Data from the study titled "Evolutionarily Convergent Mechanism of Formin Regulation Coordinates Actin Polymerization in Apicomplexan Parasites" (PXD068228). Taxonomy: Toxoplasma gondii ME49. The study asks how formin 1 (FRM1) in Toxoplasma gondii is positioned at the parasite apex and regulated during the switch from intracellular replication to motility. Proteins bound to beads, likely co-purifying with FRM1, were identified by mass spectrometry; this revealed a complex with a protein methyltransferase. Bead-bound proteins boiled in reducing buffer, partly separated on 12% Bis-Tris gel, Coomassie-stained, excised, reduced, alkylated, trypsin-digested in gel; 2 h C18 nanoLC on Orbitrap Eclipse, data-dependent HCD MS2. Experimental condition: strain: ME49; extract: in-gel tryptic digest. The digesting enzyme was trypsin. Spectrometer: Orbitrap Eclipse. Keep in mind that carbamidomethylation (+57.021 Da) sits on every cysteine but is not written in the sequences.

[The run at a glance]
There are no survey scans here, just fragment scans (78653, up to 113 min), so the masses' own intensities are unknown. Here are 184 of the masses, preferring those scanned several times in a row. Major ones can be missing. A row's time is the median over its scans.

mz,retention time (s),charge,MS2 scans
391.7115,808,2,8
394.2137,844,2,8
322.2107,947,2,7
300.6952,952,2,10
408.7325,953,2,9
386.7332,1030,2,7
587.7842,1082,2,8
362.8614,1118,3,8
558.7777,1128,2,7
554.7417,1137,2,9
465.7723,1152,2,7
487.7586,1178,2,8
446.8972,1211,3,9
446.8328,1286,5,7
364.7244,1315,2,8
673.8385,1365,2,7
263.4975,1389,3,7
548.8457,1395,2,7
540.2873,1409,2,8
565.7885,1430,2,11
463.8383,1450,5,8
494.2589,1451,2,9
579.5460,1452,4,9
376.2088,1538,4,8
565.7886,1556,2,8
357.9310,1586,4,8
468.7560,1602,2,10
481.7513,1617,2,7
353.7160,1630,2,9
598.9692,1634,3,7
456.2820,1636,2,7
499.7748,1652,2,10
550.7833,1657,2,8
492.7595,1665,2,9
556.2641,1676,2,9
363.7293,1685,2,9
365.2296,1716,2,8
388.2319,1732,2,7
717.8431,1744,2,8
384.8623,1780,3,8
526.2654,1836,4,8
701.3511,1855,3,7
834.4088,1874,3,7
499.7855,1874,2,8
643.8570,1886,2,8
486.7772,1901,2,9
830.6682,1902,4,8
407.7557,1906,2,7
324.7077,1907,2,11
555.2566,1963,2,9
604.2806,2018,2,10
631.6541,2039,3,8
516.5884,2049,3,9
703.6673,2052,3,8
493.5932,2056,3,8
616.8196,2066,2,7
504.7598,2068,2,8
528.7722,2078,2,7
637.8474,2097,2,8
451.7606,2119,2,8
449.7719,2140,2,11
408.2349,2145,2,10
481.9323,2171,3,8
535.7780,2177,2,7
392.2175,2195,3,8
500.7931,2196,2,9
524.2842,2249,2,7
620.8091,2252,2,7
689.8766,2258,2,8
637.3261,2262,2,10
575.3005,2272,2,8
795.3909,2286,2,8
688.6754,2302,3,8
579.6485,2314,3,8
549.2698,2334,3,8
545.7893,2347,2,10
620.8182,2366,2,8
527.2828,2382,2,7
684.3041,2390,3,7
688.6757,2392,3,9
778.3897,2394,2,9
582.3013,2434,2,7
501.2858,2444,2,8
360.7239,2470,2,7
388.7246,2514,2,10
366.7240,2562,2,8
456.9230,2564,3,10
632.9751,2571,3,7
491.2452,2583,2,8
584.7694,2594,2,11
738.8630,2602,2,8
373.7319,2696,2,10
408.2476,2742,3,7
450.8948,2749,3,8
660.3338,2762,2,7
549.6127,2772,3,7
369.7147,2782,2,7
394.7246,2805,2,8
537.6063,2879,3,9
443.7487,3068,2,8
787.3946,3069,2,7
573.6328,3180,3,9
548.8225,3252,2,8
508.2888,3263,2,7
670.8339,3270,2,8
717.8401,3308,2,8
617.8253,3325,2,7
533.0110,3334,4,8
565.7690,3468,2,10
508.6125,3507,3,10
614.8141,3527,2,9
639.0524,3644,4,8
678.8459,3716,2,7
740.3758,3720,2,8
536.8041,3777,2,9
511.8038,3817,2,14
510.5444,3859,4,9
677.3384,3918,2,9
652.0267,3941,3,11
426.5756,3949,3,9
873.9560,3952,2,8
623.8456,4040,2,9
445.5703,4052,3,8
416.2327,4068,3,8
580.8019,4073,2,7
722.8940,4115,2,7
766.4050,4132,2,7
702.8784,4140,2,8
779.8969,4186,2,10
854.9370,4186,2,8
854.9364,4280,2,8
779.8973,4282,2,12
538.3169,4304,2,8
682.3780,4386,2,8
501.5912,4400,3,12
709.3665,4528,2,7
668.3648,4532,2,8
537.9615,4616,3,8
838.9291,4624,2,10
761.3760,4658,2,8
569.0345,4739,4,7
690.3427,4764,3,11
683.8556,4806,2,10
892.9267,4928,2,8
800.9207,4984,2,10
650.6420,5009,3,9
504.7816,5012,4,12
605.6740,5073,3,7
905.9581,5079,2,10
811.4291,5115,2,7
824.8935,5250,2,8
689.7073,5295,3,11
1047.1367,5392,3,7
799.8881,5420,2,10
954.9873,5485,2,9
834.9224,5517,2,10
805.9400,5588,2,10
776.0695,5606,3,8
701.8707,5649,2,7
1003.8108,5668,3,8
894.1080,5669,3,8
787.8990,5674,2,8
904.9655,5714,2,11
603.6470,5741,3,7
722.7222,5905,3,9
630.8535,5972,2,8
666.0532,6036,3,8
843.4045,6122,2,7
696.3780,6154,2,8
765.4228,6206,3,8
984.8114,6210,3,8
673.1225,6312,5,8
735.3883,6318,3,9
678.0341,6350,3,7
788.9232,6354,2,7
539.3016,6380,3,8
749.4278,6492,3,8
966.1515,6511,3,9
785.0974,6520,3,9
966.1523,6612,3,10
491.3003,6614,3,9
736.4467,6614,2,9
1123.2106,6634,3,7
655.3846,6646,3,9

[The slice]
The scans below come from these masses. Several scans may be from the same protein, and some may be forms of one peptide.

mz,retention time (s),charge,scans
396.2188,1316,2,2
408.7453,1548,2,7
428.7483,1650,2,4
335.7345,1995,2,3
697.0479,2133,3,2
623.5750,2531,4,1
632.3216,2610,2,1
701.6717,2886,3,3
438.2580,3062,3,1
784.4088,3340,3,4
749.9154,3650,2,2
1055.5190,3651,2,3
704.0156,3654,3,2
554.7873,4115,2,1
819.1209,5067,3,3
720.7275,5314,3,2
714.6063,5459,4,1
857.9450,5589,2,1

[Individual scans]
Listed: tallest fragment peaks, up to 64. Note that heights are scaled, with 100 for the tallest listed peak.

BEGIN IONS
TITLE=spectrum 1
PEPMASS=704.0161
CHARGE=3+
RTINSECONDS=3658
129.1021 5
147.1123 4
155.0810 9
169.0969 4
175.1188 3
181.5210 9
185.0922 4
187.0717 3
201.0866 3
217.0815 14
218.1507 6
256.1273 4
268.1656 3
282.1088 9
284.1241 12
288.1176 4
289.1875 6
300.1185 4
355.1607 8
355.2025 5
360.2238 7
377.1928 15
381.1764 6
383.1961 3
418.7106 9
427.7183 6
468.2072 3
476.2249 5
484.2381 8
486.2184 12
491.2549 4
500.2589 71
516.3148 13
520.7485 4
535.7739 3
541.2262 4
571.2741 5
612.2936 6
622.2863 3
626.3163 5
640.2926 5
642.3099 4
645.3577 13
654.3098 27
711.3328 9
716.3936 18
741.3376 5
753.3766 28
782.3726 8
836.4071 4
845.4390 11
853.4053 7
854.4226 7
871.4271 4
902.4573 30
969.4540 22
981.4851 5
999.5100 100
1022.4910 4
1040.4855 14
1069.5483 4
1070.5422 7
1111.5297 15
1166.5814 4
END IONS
Rank 1: DPSVSPAVTDAAPGEAEGVAAAK, near certain
From: Nuclear factor NF4 (TGME49_205580, A0A125YNJ5)
Annotated peaks:
- 129.1021: y1-H2O
- 147.1123: y1
- 155.0810: internal PG
- 169.0969: internal PA
- 185.0922: a2
- 187.0717: internal DA
- 201.0866: internal EA
- 217.0815: internal TD
- 218.1507: y2
- 256.1273: internal SPA
- 268.1656: internal PAV
- 282.1088: b3-H2O
- 284.1241: internal PGE
- 288.1176: internal TDA
- 289.1875: y3
- 300.1185: b3
- 355.1607: internal DAAP
- 360.2238: y4
- 381.1764: b4-H2O
- 468.2072: b5-H2O
- 484.2381: internal PAVTD
- 486.2184: b5
- 491.2549: y11-H2O^2+
- 500.2589: y11^2+
- 516.3148: y6
- 535.7739: y12^2+
- 541.2262: internal PGEAEG
- 626.3163: a7
- 645.3577: y7
- 654.3098: b7
- 716.3936: y8
- 753.3766: b8
- 836.4071: b9-H2O
- 845.4390: y9
- 854.4226: b9
- 902.4573: y10
- 969.4540: b10
- 999.5100: y11
- 1022.4910: b11-H2O
- 1040.4855: b11
- 1070.5422: y12
- 1111.5297: b12

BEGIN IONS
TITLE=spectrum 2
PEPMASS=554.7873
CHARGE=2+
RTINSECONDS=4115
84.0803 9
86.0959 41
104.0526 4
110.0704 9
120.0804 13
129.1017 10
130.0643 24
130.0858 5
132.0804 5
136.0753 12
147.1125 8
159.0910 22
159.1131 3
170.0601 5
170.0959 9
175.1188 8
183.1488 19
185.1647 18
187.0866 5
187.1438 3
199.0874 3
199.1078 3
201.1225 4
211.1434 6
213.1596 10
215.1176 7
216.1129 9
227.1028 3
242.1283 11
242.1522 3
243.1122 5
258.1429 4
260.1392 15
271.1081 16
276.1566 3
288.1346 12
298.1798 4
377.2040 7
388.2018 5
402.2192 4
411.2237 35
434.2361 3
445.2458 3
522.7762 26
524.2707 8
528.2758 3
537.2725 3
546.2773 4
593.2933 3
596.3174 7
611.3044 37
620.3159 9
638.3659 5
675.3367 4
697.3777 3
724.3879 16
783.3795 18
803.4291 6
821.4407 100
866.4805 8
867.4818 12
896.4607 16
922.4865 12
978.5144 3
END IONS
Rank 1: WTPISFTEK, near certain
From: subtilisin (SUB2, A0A125YTZ4)
Annotated peaks:
- 84.0803: imm. K-NH3
- 86.0959: imm. L/I
- 120.0804: imm. F
- 129.1017: y1-H2O
- 130.0858: y1-NH3
- 147.1125: y1
- 159.0910: imm. W
- 183.1488: internal PI-CO
- 199.1078: internal TP
- 201.1225: internal IS
- 211.1434: internal PI
- 258.1429: y2-H2O
- 260.1392: a2
- 276.1566: y2
- 288.1346: b2
- 377.2040: y3
- 402.2192: y7-H2O^2+
- 411.2237: y7^2+
- 445.2458: internal PISF
- 524.2707: y4
- 546.2773: p-NH3^2+
- 593.2933: y5-H2O
- 611.3044: y5
- 675.3367: internal PISFTE
- 724.3879: y6
- 803.4291: y7-H2O
- 821.4407: y7
- 922.4865: y8

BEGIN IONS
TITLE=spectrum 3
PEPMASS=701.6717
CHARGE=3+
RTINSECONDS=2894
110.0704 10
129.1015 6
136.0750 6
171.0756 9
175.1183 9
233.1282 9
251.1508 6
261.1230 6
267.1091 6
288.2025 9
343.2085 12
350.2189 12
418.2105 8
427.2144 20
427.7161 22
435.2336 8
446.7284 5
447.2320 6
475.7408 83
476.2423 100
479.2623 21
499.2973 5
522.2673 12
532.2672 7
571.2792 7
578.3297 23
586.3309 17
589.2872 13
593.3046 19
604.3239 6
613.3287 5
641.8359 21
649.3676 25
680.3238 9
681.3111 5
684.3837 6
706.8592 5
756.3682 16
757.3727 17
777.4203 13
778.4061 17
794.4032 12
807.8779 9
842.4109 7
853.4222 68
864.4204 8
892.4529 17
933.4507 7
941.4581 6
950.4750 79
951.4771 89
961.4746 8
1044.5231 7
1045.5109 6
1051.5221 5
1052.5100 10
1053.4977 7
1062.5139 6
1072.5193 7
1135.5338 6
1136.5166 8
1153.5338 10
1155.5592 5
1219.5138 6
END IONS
Rank 1: LVHEVAQDCTPPYASPYR, near certain
From: Histone H3 centromeric CENH3 (TGME49_225410, S8EXE0)
Annotated peaks:
- 110.0704: imm. H
- 136.0750: imm. Y
- 175.1183: y1
- 233.1282: internal PY-CO
- 261.1230: internal PY
- 267.1091: internal HE
- 350.2189: b3
- 418.2105: y3-NH3
- 427.2144: y7^2+
- 427.7161: y7^2+ isotope
- 435.2336: y3
- 446.7284: b8^2+
- 447.2320: b8^2+ isotope
- 475.7408: y8^2+
- 476.2423: y8^2+ isotope
- 479.2623: b4
- 522.2673: y4
- 578.3297: b5
- 593.3046: y5
- 649.3676: b6
- 756.3682: y6
- 777.4203: b7
- 853.4222: y7
- 892.4529: b8
- 933.4507: y8-NH3
- 950.4750: y8
- 951.4771: y8 isotope
- 1051.5221: y9
- 1153.5338: b10

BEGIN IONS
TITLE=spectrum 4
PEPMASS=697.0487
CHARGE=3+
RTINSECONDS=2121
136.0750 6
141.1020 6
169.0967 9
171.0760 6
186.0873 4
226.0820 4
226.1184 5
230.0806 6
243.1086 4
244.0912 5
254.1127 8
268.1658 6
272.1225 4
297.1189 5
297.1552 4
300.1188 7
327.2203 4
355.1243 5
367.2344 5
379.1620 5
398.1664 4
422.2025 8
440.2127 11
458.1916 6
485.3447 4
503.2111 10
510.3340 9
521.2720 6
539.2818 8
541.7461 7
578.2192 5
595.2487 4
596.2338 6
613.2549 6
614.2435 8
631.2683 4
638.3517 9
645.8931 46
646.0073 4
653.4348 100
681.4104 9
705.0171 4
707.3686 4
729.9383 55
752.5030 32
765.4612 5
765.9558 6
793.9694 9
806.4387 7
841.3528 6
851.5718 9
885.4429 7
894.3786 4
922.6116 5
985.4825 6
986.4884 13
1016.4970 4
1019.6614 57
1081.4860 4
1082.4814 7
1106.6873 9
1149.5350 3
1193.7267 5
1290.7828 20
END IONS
Rank 1: STENAGAPAPSSPAVVPAPK[Trimethyl]AK, likely or STENAGAPAPSSPAVVPAPKAK[Trimethyl], long shot
The peaks do not settle the modification site.
From: Nuclear factor NF4 (TGME49_205580, A0A125YNJ5)
Annotated peaks, assuming the first:
- 141.1020: internal AP-CO
- 169.0967: internal AP
- 171.0760: b2-H2O
- 186.0873: internal NA
- 226.0820: internal EN-H2O
- 226.1184: internal GAP
- 243.1086: internal NAG
- 244.0912: internal EN
- 254.1127: internal PSS-H2O
- 268.1658: internal PAV
- 272.1225: internal PSS
- 297.1552: internal AGAP
- 300.1188: b3-H2O
- 327.2203: y6^2+
- 367.2344: internal PAVV
- 440.2127: internal PAPSS
- 485.3447: y4
- 503.2111: b5
- 510.3340: y10^2+
- 539.2818: internal PSSPAV
- 613.2549: b7-H2O
- 614.2435: b7-NH3
- 631.2683: b7
- 645.8931: y13^2+
- 653.4348: y6
- 681.4104: y14^2+
- 729.9383: y15^2+
- 752.5030: y7
- 765.4612: y16^2+
- 765.9558: y16^2+ isotope
- 793.9694: y17^2+
- 851.5718: y8
- 922.6116: y9
- 1019.6614: y10
- 1106.6873: y11
- 1193.7267: y12
- 1290.7828: y13

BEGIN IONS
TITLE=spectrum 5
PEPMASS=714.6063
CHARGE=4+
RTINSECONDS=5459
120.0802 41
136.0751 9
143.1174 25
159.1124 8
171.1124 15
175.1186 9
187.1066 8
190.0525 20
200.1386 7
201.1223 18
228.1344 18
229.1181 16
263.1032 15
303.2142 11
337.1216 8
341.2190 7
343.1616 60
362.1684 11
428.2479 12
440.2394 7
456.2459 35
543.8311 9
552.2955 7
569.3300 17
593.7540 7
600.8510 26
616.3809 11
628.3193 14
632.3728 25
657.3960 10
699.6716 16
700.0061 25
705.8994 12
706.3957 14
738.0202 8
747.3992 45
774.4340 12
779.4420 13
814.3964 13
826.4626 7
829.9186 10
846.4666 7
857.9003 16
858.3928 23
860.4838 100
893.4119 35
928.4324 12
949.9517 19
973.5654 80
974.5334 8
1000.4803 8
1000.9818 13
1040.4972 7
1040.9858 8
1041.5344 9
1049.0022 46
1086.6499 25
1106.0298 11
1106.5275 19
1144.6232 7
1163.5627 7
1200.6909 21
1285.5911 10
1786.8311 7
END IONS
Rank 1: GLFDVINPTIAGDEKDELNWSTHQR, near certain
From: subtilisin (SUB2, A0A125YTZ4)
Annotated peaks:
- 120.0802: imm. F
- 143.1174: a2
- 171.1124: b2
- 175.1186: y1
- 362.1684: internal FDV
- 440.2394: y3
- 628.3193: y5
- 699.6716: y18^3+
- 700.0061: y18^3+ isotope
- 814.3964: y6
- 857.9003: y14^2+
- 893.4119: y15^2+
- 928.4324: y7
- 949.9517: y16^2+
- 1000.4803: y17^2+
- 1000.9818: y17^2+ isotope
- 1040.4972: y18-NH3^2+
- 1041.5344: y8
- 1049.0022: y18^2+
- 1106.0298: y19^2+
- 1106.5275: y19^2+ isotope
- 1285.5911: y10
Another precursor seems to contribute: DLNLLLDSLEKR (2+, m/z 714.91): b2 229.1181, y2 303.2142, b3 343.1616, b4 456.2459, b5 569.3300, y5 632.3728, y6 747.3992, y7 860.4838, y8 973.5654, y9 1086.6499, y10 1200.6909

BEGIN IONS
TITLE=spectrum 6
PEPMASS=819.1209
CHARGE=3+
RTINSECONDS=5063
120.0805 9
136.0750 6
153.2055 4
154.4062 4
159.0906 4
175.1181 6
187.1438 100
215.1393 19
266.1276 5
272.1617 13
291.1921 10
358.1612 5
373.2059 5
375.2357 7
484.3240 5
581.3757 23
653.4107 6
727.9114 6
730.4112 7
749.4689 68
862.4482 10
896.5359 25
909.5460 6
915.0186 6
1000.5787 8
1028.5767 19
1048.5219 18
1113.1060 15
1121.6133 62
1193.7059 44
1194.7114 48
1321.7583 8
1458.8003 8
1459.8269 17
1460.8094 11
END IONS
Rank 1: TIGEGGIQLQHQPTVFPAPPVLR, very likely
From: subtilisin (SUB2, A0A125YTZ4)
Annotated peaks:
- 120.0805: imm. F
- 175.1181: y1
- 187.1438: a2
- 215.1393: b2
- 272.1617: b3
- 291.1921: y5^2+
- 375.2357: y7^2+
- 484.3240: y4
- 581.3757: y5
- 749.4689: y7
- 896.5359: y8
- 1193.7059: y11
- 1194.7114: y11 isotope
- 1321.7583: y12
- 1458.8003: y13

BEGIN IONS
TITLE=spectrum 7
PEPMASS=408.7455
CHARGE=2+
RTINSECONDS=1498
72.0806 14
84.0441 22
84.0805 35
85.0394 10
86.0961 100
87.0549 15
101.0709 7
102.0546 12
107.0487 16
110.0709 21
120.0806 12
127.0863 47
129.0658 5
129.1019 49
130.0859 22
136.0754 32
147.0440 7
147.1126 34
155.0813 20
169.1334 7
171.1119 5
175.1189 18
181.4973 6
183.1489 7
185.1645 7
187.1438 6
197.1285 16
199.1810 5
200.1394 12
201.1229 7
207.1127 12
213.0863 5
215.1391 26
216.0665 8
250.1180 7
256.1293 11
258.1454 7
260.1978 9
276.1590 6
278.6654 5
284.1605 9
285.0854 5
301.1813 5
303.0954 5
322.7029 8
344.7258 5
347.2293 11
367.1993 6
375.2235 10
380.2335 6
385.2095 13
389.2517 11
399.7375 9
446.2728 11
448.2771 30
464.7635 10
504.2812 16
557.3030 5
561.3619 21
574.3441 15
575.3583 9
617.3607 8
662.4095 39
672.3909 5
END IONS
Rank 1: GPTITSIK, near certain
From: subtilisin (SUB2, A0A125YTZ4)
Annotated peaks:
- 84.0805: imm. K-NH3
- 86.0961: imm. L/I
- 127.0863: a2
- 129.1019: y1-H2O
- 130.0859: y1-NH3
- 147.1126: y1
- 155.0813: b2
- 256.1293: b3
- 260.1978: y2
- 322.7029: y6-H2O^2+
- 347.2293: y3
- 380.2335: y7^2+
- 399.7375: p-H2O^2+
- 448.2771: y4
- 561.3619: y5
- 662.4095: y6

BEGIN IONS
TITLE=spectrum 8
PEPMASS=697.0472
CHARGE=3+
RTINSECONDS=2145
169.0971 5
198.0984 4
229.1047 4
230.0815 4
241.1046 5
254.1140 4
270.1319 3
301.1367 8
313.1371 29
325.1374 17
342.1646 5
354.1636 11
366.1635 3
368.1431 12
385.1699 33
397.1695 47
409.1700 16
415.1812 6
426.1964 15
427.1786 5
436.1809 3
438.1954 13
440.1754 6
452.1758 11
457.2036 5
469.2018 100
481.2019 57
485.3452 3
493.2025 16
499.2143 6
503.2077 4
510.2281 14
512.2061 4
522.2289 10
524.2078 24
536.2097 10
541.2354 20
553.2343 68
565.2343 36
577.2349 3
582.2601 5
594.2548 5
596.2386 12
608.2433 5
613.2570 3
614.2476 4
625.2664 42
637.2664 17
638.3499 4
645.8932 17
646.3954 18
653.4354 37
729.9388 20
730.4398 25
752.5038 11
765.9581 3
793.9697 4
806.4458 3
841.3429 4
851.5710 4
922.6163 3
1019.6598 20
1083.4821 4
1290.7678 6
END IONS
Rank 1: STENAGAPAPSSPAVVPAPK[Trimethyl]AK, long shot
From: Nuclear factor NF4 (TGME49_205580, A0A125YNJ5), if the peptide is right
Annotated peaks:
- 485.3452: y4
- 503.2077: b5
- 613.2570: b7-H2O
- 614.2476: b7-NH3
- 645.8932: y13^2+
- 646.3954: y13^2+ isotope
- 653.4354: y6
- 729.9388: y15^2+
- 730.4398: y15^2+ isotope
- 752.5038: y7
- 793.9697: y17^2+
- 851.5710: y8
- 922.6163: y9
- 1019.6598: y10
- 1290.7678: y13

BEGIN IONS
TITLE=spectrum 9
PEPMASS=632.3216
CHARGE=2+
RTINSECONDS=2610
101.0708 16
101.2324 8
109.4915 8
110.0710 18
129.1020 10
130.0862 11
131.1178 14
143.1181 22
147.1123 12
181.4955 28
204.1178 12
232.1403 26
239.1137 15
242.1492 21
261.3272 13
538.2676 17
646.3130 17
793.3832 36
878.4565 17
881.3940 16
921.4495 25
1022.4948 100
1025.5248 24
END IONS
Rank 1: LQTQFAEVDGR, near certain
From: Structural maintenance of chromosomes protein (TGME49_231170, S8F2V2)
Annotated peaks:
- 101.0708: imm. Q
- 232.1403: y2
- 242.1492: b2
- 646.3130: y6
- 793.3832: y7
- 921.4495: y8
- 1022.4948: y9

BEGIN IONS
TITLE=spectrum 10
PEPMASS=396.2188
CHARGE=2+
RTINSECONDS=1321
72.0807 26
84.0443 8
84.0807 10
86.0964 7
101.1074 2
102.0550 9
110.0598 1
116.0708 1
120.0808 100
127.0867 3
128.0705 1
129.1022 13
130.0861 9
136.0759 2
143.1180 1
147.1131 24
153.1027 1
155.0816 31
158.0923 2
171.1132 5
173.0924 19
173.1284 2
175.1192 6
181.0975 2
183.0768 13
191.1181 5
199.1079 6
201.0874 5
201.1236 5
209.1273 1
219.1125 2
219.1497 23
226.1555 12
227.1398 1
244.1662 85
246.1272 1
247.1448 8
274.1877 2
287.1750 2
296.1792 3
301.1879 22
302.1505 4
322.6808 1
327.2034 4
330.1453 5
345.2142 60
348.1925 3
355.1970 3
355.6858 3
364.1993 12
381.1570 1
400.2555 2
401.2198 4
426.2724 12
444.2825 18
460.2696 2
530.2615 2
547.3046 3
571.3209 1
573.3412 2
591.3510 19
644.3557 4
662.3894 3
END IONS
Rank 1: EAFVTPK, near certain
From: Nuclear factor NF4 (TGME49_205580, A0A125YNJ5)
Annotated peaks:
- 72.0807: imm. V
- 84.0443: imm. E-H2O
- 84.0807: imm. K-NH3
- 101.1074: imm. K
- 102.0550: a1
- 120.0808: imm. F
- 129.1022: y1-H2O
- 130.0861: y1-NH3
- 147.1131: y1
- 171.1132: internal TP-CO
- 173.0924: a2
- 173.1284: internal VT-CO
- 181.0975: internal TP-H2O
- 183.0768: b2-H2O
- 191.1181: internal AF-CO
- 199.1079: internal TP
- 201.0874: b2
- 201.1236: internal VT
- 219.1125: internal AF
- 219.1497: internal FV-CO
- 226.1555: y2-H2O
- 227.1398: y2-NH3
- 244.1662: y2
- 247.1448: internal FV
- 287.1750: y5-H2O^2+
- 296.1792: y5^2+
- 327.2034: y3-H2O
- 330.1453: b3-H2O
- 345.2142: y3
- 348.1925: internal FVT
- 426.2724: y4-H2O
- 444.2825: y4
- 530.2615: b5-H2O
- 573.3412: y5-H2O
- 591.3510: y5
- 662.3894: y6

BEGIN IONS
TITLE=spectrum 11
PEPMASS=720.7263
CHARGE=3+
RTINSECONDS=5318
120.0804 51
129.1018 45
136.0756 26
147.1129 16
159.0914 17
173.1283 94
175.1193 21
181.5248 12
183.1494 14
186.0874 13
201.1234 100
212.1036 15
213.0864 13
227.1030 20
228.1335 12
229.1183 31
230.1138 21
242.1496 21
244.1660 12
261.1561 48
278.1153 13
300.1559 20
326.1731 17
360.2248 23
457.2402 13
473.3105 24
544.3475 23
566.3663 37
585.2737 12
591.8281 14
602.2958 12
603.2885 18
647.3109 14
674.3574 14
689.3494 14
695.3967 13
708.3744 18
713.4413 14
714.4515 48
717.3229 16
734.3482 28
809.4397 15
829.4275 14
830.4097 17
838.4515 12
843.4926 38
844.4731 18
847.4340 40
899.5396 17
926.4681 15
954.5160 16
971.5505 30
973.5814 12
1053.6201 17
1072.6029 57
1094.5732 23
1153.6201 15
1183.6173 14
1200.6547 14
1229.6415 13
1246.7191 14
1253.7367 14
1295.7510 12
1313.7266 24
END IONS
Rank 1: TVANAYNILQTQEGLALVNK, near certain
From: subtilisin (SUB2, A0A125YTZ4)
Annotated peaks:
- 129.1018: y1-H2O
- 136.0756: imm. Y
- 147.1129: y1
- 173.1283: a2
- 186.0874: internal AN
- 201.1234: b2
- 212.1036: internal QT-H2O
- 228.1335: internal NI
- 230.1138: internal QT
- 242.1496: internal LQ
- 244.1660: a3
- 261.1561: y2
- 278.1153: internal YN
- 300.1559: internal EGL
- 360.2248: y3
- 457.2402: b5
- 473.3105: y4
- 544.3475: y5
- 591.8281: y11-H2O^2+
- 602.2958: b6-H2O
- 714.4515: y7
- 717.3229: b7-NH3
- 734.3482: b7
- 829.4275: b8-H2O
- 830.4097: b8-NH3
- 843.4926: y8
- 847.4340: b8
- 954.5160: y9-NH3
- 971.5505: y9
- 1072.6029: y10
- 1183.6173: y11-NH3
- 1200.6547: y11
- 1313.7266: y12

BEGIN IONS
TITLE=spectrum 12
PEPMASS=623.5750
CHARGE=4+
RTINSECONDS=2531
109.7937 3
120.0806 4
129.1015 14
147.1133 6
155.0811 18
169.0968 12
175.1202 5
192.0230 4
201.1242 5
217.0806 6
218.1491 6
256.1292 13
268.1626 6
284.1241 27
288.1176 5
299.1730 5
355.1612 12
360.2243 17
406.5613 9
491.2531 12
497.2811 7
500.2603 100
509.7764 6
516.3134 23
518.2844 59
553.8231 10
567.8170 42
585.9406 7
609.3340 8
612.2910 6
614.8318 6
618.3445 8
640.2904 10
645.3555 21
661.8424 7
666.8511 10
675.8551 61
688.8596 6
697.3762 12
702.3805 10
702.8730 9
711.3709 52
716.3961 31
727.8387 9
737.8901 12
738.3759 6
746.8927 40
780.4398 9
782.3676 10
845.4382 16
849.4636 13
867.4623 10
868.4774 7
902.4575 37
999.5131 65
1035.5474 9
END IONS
Against scan 1, the neutral mass is about 381.24 Da heavier. The peaks in common include scan 1's y4, y6, y7, y8, y9, y10, y11 and y11^2+. Shifted by that mass: that scan's b5 to 867.4623 (b8 here), b7 to 1035.5474 (b10 here).
Rank 1: KPRDPSVSPAVTDAAPGEAEGVAAAK, near certain
From: Nuclear factor NF4 (TGME49_205580, A0A125YNJ5)
Annotated peaks:
- 129.1015: y1-H2O
- 147.1133: y1
- 155.0811: internal PG
- 169.0968: internal PA
- 201.1242: y2-NH3
- 217.0806: internal TD
- 218.1491: y2
- 256.1292: internal SPA
- 284.1241: internal PGE
- 288.1176: internal TDA
- 299.1730: internal GVAA
- 355.1612: internal DAAP
- 360.2243: y4
- 491.2531: y11-H2O^2+
- 497.2811: b4
- 500.2603: y11^2+
- 509.7764: b10-NH3^2+
- 516.3134: y6
- 518.2844: b10^2+
- 567.8170: b11^2+
- 609.3340: b12-H2O^2+
- 618.3445: b12^2+
- 645.3555: y7
- 666.8511: b13-H2O^2+
- 675.8551: b13^2+
- 711.3709: b14^2+
- 716.3961: y8
- 737.8901: b15-H2O^2+
- 738.3759: b15-NH3^2+
- 746.8927: b15^2+
- 780.4398: b7
- 845.4382: y9
- 849.4636: b8-H2O
- 867.4623: b8
- 902.4575: y10
- 999.5131: y11
- 1035.5474: b10

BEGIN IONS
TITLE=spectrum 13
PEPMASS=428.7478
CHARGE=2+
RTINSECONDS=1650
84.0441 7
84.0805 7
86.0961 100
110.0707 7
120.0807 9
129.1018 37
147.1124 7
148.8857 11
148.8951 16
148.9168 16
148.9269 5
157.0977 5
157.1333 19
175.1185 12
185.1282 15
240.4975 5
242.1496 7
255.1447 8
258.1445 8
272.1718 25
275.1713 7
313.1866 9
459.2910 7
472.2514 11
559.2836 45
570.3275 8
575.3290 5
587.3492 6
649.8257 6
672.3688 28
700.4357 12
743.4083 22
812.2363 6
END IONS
Rank 1: LAISAEPR, near certain
From: subtilisin (SUB2, A0A125YTZ4)
Annotated peaks:
- 84.0441: imm. E-H2O
- 86.0961: imm. L/I
- 157.1333: a2
- 175.1185: y1
- 185.1282: b2
- 255.1447: y2-NH3
- 272.1718: y2
- 472.2514: y4
- 559.2836: y5
- 672.3688: y6
- 743.4083: y7

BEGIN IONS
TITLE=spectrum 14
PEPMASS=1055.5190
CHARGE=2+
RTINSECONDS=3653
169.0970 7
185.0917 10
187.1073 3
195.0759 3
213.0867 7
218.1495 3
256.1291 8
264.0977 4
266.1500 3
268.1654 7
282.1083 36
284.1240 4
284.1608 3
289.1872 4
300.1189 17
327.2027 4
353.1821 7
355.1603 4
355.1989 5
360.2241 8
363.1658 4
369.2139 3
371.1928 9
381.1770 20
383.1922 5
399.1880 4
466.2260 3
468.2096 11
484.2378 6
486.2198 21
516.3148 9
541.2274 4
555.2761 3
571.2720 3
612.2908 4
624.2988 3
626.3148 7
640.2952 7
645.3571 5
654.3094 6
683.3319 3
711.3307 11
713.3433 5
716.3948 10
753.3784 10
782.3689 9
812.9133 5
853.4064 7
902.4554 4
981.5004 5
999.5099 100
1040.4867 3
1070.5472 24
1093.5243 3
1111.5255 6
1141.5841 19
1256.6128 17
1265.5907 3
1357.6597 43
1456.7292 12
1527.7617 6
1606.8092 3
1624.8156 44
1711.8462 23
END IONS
The same neutral mass as scan 1, in a different charge state and at about the same time. Shared peaks include that scan's y3, y4, y6, y7, y8, y10, y11 and y12.
Rank 1: DPSVSPAVTDAAPGEAEGVAAAK, near certain
From: Nuclear factor NF4 (TGME49_205580, A0A125YNJ5)
Annotated peaks:
- 169.0970: internal PA
- 185.0917: a2
- 187.1073: internal SV
- 195.0759: b2-H2O
- 213.0867: b2
- 218.1495: y2
- 256.1291: internal SPA
- 266.1500: internal PSV-H2O
- 268.1654: internal PAV
- 282.1083: b3-H2O
- 284.1240: internal PGE
- 284.1608: internal PSV
- 289.1872: y3
- 300.1189: b3
- 355.1603: internal DAAP
- 355.1989: internal VSPA
- 360.2241: y4
- 369.2139: internal PAVT
- 371.1928: a4
- 381.1770: b4-H2O
- 399.1880: b4
- 468.2096: b5-H2O
- 484.2378: internal PAVTD
- 486.2198: b5
- 516.3148: y6
- 541.2274: internal PGEAEG
- 555.2761: internal PAVTDA
- 626.3148: a7
- 645.3571: y7
- 654.3094: b7
- 716.3948: y8
- 753.3784: b8
- 812.9133: y18^2+
- 902.4554: y10
- 981.5004: y11-H2O
- 999.5099: y11
- 1040.4867: b11
- 1070.5472: y12
- 1093.5243: b12-H2O
- 1111.5255: b12
- 1141.5841: y13
- 1256.6128: y14
- 1265.5907: b14
- 1357.6597: y15
- 1456.7292: y16
- 1527.7617: y17
- 1606.8092: y18-H2O
- 1624.8156: y18
- 1711.8462: y19

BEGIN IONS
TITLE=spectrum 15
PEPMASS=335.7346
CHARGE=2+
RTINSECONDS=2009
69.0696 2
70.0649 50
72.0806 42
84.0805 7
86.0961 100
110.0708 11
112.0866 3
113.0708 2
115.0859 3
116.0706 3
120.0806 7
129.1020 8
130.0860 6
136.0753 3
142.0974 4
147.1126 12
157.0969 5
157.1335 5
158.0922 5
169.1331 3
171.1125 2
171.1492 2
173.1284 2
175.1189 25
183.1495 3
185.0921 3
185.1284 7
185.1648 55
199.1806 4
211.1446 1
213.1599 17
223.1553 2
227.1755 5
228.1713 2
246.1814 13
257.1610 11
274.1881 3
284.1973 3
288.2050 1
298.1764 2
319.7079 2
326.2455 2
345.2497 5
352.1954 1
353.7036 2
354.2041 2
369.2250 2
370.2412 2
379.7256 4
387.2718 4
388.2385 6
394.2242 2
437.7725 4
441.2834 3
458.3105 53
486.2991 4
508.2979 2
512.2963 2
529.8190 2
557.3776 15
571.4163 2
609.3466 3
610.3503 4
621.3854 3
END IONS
Rank 1: none found

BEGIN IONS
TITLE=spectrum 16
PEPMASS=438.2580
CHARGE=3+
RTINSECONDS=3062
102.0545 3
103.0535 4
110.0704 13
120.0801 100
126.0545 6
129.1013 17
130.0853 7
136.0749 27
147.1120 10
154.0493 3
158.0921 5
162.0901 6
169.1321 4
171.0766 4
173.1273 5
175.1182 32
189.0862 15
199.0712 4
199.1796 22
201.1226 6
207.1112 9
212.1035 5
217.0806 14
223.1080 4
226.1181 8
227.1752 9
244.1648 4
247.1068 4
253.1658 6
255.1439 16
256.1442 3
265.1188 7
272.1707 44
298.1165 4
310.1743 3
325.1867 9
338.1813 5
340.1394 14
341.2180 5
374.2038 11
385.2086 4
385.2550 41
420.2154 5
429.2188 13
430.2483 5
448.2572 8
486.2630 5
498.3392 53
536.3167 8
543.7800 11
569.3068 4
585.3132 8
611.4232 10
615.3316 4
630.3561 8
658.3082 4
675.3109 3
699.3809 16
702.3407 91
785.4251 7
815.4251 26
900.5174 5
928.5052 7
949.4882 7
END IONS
Rank 1: LRESTDLLIPR, near certain
From: Histone H3 centromeric CENH3 (TGME49_225410, S8EXE0)
Annotated peaks:
- 102.0545: imm. E
- 158.0921: y1-NH3
- 171.0766: internal ST-H2O
- 175.1182: y1
- 189.0862: internal ST
- 199.0712: internal ES-H2O
- 199.1796: internal LL-CO
- 217.0806: internal ES
- 227.1752: internal LL
- 253.1658: b2-NH3
- 255.1439: y2-NH3
- 272.1707: y2
- 385.2550: y3
- 486.2630: b4
- 498.3392: y4
- 569.3068: b5-H2O
- 611.4232: y5
- 702.3407: b6
- 815.4251: b7
- 900.5174: a8
- 928.5052: b8

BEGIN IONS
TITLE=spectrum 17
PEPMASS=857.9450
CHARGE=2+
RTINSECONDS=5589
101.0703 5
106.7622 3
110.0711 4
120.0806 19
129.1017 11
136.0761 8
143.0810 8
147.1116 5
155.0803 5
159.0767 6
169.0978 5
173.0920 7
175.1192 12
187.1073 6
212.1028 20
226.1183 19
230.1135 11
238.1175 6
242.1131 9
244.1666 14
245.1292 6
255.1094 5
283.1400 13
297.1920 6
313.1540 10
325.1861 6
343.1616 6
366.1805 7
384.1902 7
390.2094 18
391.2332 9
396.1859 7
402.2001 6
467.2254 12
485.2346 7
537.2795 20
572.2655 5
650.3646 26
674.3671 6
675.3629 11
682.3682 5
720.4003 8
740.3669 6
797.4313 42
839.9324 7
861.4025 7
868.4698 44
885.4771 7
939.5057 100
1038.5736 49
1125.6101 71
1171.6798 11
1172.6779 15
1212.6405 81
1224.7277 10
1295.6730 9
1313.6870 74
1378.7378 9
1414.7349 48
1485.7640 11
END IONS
Rank 1: AASATTSSVAAFLFGTGR, near certain
From: subtilisin (SUB2, A0A125YTZ4)
Annotated peaks:
- 120.0806: imm. F
- 143.0810: b2
- 155.0803: internal AT-H2O
- 159.0767: internal AS
- 169.0978: internal SV-H2O
- 173.0920: internal AT
- 175.1192: y1
- 187.1073: internal SV
- 212.1028: b3-H2O
- 230.1135: b3
- 283.1400: b4-H2O
- 384.1902: b5-H2O
- 390.2094: y4
- 402.2001: b5
- 485.2346: b6-H2O
- 537.2795: y5
- 572.2655: b7-H2O
- 650.3646: y6
- 797.4313: y7
- 868.4698: y8
- 939.5057: y9
- 1038.5736: y10
- 1125.6101: y11
- 1212.6405: y12
- 1295.6730: y13-H2O
- 1313.6870: y13
- 1414.7349: y14
- 1485.7640: y15

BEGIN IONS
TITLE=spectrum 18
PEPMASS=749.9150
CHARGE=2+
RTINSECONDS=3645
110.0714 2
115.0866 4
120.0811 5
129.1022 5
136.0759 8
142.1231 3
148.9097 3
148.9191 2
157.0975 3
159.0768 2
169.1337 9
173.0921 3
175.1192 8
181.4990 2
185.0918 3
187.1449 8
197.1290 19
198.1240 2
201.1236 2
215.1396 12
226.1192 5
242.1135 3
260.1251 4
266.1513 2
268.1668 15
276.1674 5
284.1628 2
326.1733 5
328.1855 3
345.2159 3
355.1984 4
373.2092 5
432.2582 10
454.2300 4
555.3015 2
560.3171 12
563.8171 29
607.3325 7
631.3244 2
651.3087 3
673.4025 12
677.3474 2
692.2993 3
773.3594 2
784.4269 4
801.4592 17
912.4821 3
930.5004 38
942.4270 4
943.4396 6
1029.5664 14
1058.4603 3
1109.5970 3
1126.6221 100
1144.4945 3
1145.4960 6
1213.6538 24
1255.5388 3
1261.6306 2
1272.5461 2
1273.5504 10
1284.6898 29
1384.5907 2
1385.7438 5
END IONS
Rank 1: ITASPVEQLQGVTR, near certain
From: subtilisin (SUB2, A0A125YTZ4)
Annotated peaks:
- 129.1022: internal GV-CO
- 157.0975: internal GV
- 159.0768: internal AS
- 173.0921: internal TA
- 175.1192: y1
- 185.0918: internal SP
- 187.1449: a2
- 197.1290: b2-H2O
- 201.1236: internal VT
- 215.1396: b2
- 242.1135: internal TAS-H2O
- 260.1251: internal TAS
- 266.1513: internal SPV-H2O
- 268.1668: b3-H2O
- 276.1674: y2
- 284.1628: internal SPV
- 326.1733: internal PVE
- 345.2159: a4
- 355.1984: b4-H2O
- 373.2092: b4
- 432.2582: y4
- 454.2300: internal PVEQ
- 555.3015: y10-NH3^2+
- 560.3171: y5
- 563.8171: y10^2+
- 607.3325: y11^2+
- 673.4025: y6
- 784.4269: y7-NH3
- 801.4592: y7
- 930.5004: y8
- 1029.5664: y9
- 1109.5970: y10-NH3
- 1126.6221: y10
- 1213.6538: y11
- 1284.6898: y12
- 1385.7438: y13

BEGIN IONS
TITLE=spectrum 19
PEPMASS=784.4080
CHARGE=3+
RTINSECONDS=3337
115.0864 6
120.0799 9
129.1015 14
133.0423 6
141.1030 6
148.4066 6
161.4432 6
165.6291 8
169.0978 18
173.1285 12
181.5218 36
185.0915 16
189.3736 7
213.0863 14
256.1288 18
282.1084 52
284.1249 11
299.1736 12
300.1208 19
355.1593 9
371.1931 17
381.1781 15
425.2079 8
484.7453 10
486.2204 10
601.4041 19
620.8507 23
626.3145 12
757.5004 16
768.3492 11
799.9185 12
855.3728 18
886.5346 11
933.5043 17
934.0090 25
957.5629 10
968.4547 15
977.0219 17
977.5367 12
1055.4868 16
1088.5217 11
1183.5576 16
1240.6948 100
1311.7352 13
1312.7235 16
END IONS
Rank 1: DPSVSPAVTDAAPGEAEGVAAAK[Trimethyl]AK, long shot
From: Nuclear factor NF4 (TGME49_205580, A0A125YNJ5), if the peptide is right
Annotated peaks:
- 129.1015: y1-H2O
- 141.1030: internal PA-CO
- 169.0978: internal PA
- 185.0915: a2
- 213.0863: b2
- 256.1288: internal SPA
- 282.1084: b3-H2O
- 284.1249: internal PGE
- 299.1736: internal GVAA
- 300.1208: b3
- 355.1593: internal DAAP
- 371.1931: internal PSVS
- 381.1781: b4-H2O
- 486.2204: b5
- 601.4041: y6
- 620.8507: y13^2+
- 757.5004: y8
- 799.9185: y17^2+
- 886.5346: y9
- 933.5043: y20^2+
- 934.0090: y20^2+ isotope
- 957.5629: y10
- 977.0219: y21^2+
- 1240.6948: y13
- 1311.7352: y14

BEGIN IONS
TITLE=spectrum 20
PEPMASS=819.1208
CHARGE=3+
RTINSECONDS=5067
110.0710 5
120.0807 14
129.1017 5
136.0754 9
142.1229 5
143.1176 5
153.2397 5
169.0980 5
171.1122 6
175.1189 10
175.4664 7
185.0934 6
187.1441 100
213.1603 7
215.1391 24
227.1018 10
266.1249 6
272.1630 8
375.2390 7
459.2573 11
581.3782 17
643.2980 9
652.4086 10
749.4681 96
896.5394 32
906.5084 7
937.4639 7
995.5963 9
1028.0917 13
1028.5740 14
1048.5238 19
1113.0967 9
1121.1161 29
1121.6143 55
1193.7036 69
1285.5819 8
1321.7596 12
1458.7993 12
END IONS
Same precursor as scan 6 and at about the same time. The peaks in common include scan 6's y1, y5, y7, y7^2+, y8, y11, y12 and y13.
Rank 1: TIGEGGIQLQHQPTVFPAPPVLR, near certain
From: subtilisin (SUB2, A0A125YTZ4)
Annotated peaks:
- 110.0710: imm. H
- 120.0807: imm. F
- 143.1176: internal IG-CO
- 169.0980: internal PA
- 171.1122: internal IG
- 175.1189: y1
- 187.1441: a2
- 213.1603: internal VL
- 215.1391: b2
- 266.1249: internal QH
- 272.1630: b3
- 375.2390: y7^2+
- 581.3782: y5
- 652.4086: y6
- 749.4681: y7
- 896.5394: y8
- 995.5963: y9
- 1028.0917: y19^2+
- 1121.1161: y21^2+
- 1121.6143: y21^2+ isotope
- 1193.7036: y11
- 1321.7596: y12
- 1458.7993: y13

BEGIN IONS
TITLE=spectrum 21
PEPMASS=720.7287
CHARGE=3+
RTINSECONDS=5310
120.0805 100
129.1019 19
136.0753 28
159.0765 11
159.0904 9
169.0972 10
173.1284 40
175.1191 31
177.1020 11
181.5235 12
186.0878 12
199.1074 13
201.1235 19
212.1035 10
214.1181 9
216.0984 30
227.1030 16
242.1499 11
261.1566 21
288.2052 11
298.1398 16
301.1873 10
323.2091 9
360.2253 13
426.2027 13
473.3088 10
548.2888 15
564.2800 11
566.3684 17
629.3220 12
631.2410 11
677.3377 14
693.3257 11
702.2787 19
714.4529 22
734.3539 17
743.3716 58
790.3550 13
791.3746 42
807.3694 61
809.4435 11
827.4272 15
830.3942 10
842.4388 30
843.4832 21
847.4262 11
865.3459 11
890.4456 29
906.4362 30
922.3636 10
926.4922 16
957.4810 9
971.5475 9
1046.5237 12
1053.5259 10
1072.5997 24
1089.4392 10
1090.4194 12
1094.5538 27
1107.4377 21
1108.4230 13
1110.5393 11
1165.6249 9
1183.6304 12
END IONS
The same precursor as scan 11 and at about the same time. The peaks in common include that scan's b8, y2, y3, y4, y7, y8, y9 and y10.
Rank 1: TVANAYNILQTQEGLALVNK, near certain
From: subtilisin (SUB2, A0A125YTZ4)
Annotated peaks:
- 129.1019: y1-H2O
- 136.0753: imm. Y
- 173.1284: a2
- 201.1235: b2
- 242.1499: internal GLA
- 261.1566: y2
- 360.2253: y3
- 473.3088: y4
- 714.4529: y7
- 734.3539: b7
- 830.3942: b8-NH3
- 843.4832: y8
- 847.4262: b8
- 971.5475: y9
- 1072.5997: y10
- 1183.6304: y11-NH3

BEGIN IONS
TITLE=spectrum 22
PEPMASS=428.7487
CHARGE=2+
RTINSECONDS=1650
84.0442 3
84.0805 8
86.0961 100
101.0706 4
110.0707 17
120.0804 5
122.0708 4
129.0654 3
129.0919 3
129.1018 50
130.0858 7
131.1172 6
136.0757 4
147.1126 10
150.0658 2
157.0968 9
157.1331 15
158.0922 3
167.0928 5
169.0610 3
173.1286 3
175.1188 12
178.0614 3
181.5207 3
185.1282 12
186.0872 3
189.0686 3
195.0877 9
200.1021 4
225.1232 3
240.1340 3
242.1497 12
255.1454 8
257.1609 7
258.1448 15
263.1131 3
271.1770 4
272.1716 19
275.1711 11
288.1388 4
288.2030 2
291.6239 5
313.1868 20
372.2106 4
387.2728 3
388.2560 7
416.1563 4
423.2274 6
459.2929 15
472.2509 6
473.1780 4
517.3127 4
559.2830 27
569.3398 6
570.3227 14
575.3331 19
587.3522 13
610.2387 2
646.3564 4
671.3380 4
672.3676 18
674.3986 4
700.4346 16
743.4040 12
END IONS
The same precursor as scan 13 and at about the same time. The peaks in common include scan 13's b2, y1, y2, y4, y5, y6 and y7.
Rank 1: LAISAEPR, near certain
From: subtilisin (SUB2, A0A125YTZ4)
Annotated peaks:
- 84.0442: imm. E-H2O
- 86.0961: imm. L/I
- 157.1331: a2
- 158.0922: y1-NH3
- 175.1188: y1
- 185.1282: b2
- 255.1454: y2-NH3
- 272.1716: y2
- 472.2509: y4
- 559.2830: y5
- 672.3676: y6
- 743.4040: y7
Another precursor seems to contribute: GHYDHVGMVLR (3+, m/z 428.55): b2 195.0877, y2 288.2030, y3 387.2728, b4 473.1780, y5 575.3331, b5 610.2387, y6 674.3986

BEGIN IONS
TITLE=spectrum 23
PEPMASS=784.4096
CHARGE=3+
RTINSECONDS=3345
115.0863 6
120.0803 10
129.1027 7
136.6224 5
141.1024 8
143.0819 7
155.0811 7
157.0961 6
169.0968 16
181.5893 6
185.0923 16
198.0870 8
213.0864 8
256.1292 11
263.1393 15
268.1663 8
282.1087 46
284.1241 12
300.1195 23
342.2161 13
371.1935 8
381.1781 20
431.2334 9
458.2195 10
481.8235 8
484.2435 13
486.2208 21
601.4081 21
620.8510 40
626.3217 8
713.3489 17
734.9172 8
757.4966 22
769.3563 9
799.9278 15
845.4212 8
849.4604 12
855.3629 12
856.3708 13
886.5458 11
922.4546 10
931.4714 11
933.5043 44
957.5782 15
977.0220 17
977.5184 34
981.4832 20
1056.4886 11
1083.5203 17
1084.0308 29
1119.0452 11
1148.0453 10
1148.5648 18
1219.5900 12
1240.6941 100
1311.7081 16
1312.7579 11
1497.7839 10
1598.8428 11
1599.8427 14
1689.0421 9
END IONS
Relative to scan 1, this peptide measures about 241.18 Da heavier. Recurring here: that scan's b3 and b5. Shifted by that mass: scan 1's y4 to 601.4081 (y6 here), y6 to 757.4966 (y8 here), y7 to 886.5458 (y9 here), y8 to 957.5782 (y10 here), y11 to 1240.6941 (y13 here).
Rank 1: DPSVSPAVTDAAPGEAEGVAAAK[Trimethyl]AK, likely
From: Nuclear factor NF4 (TGME49_205580, A0A125YNJ5), if the peptide is right
Annotated peaks:
- 115.0863: internal AA-CO
- 129.1027: y1-H2O
- 141.1024: internal PA-CO
- 143.0819: internal AA
- 155.0811: internal PG
- 157.0961: internal GV
- 169.0968: internal PA
- 185.0923: a2
- 213.0864: b2
- 256.1292: internal SPA
- 268.1663: internal PAV
- 282.1087: b3-H2O
- 284.1241: internal PGE
- 300.1195: b3
- 371.1935: internal PSVS
- 381.1781: b4-H2O
- 484.2435: internal PAVTD
- 486.2208: b5
- 601.4081: y6
- 620.8510: y13^2+
- 757.4966: y8
- 799.9278: y17^2+
- 849.4604: y18^2+
- 886.5458: y9
- 933.5043: y20^2+
- 957.5782: y10
- 977.0220: y21^2+
- 977.5184: y21^2+ isotope
- 1240.6941: y13
- 1497.7839: y16
- 1598.8428: y17
- 1599.8427: y17 isotope

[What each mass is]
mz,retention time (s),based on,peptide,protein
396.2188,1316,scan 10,EAFVTPK,Nuclear factor NF4 (A0A125YNJ5)
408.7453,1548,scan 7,GPTITSIK,SUB2
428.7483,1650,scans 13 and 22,LAISAEPR,SUB2
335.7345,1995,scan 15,no label,-
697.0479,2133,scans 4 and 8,STENAGAPAPSSPAVVPAPK[Trimethyl]AK (site uncertain),Nuclear factor NF4 (A0A125YNJ5)
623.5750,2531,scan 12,KPRDPSVSPAVTDAAPGEAEGVAAAK,Nuclear factor NF4 (A0A125YNJ5)
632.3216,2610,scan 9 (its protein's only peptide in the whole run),LQTQFAEVDGR,Structural maintenance of chromosomes protein (S8F2V2) (rests on one peptide)
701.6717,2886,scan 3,LVHEVAQDCTPPYASPYR,Histone H3 centromeric CENH3 (S8EXE0)
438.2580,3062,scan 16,LRESTDLLIPR,Histone H3 centromeric CENH3 (S8EXE0)
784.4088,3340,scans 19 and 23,DPSVSPAVTDAAPGEAEGVAAAK[Trimethyl]AK (uncertain),"Nuclear factor NF4 (A0A125YNJ5), if the peptide is right"
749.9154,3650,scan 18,ITASPVEQLQGVTR,SUB2
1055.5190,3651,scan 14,DPSVSPAVTDAAPGEAEGVAAAK,Nuclear factor NF4 (A0A125YNJ5)
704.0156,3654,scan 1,DPSVSPAVTDAAPGEAEGVAAAK,Nuclear factor NF4 (A0A125YNJ5)
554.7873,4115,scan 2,WTPISFTEK,SUB2
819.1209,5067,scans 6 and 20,TIGEGGIQLQHQPTVFPAPPVLR,SUB2
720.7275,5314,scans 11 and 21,TVANAYNILQTQEGLALVNK,SUB2
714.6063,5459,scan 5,GLFDVINPTIAGDEKDELNWSTHQR,SUB2
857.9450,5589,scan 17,AASATTSSVAAFLFGTGR,SUB2

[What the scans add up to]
- Scans 1, 4, 10, 12 and 14: 4 peptides of Nuclear factor NF4 (TGME49_205580, A0A125YNJ5). These scans cover residues 331-337, 342-367 and 402-423 of its 497 residues. Scans 8, 19 and 23 may belong here too.
- Scans 2, 5, 6, 7, 11, 13, 17, 18, 20, 21 and 22: 8 peptides of subtilisin (SUB2, A0A125YTZ4). These scans cover residues 102-135, 365-387, 445-462, 475-482, 606-625, 1034-1047 and 1124-1131 of its 1300 residues.
- Scans 3 and 16: 2 peptides of Histone H3 centromeric CENH3 (TGME49_225410, S8EXE0). These scans cover residues 130-140 and 146-163 of its 216 residues.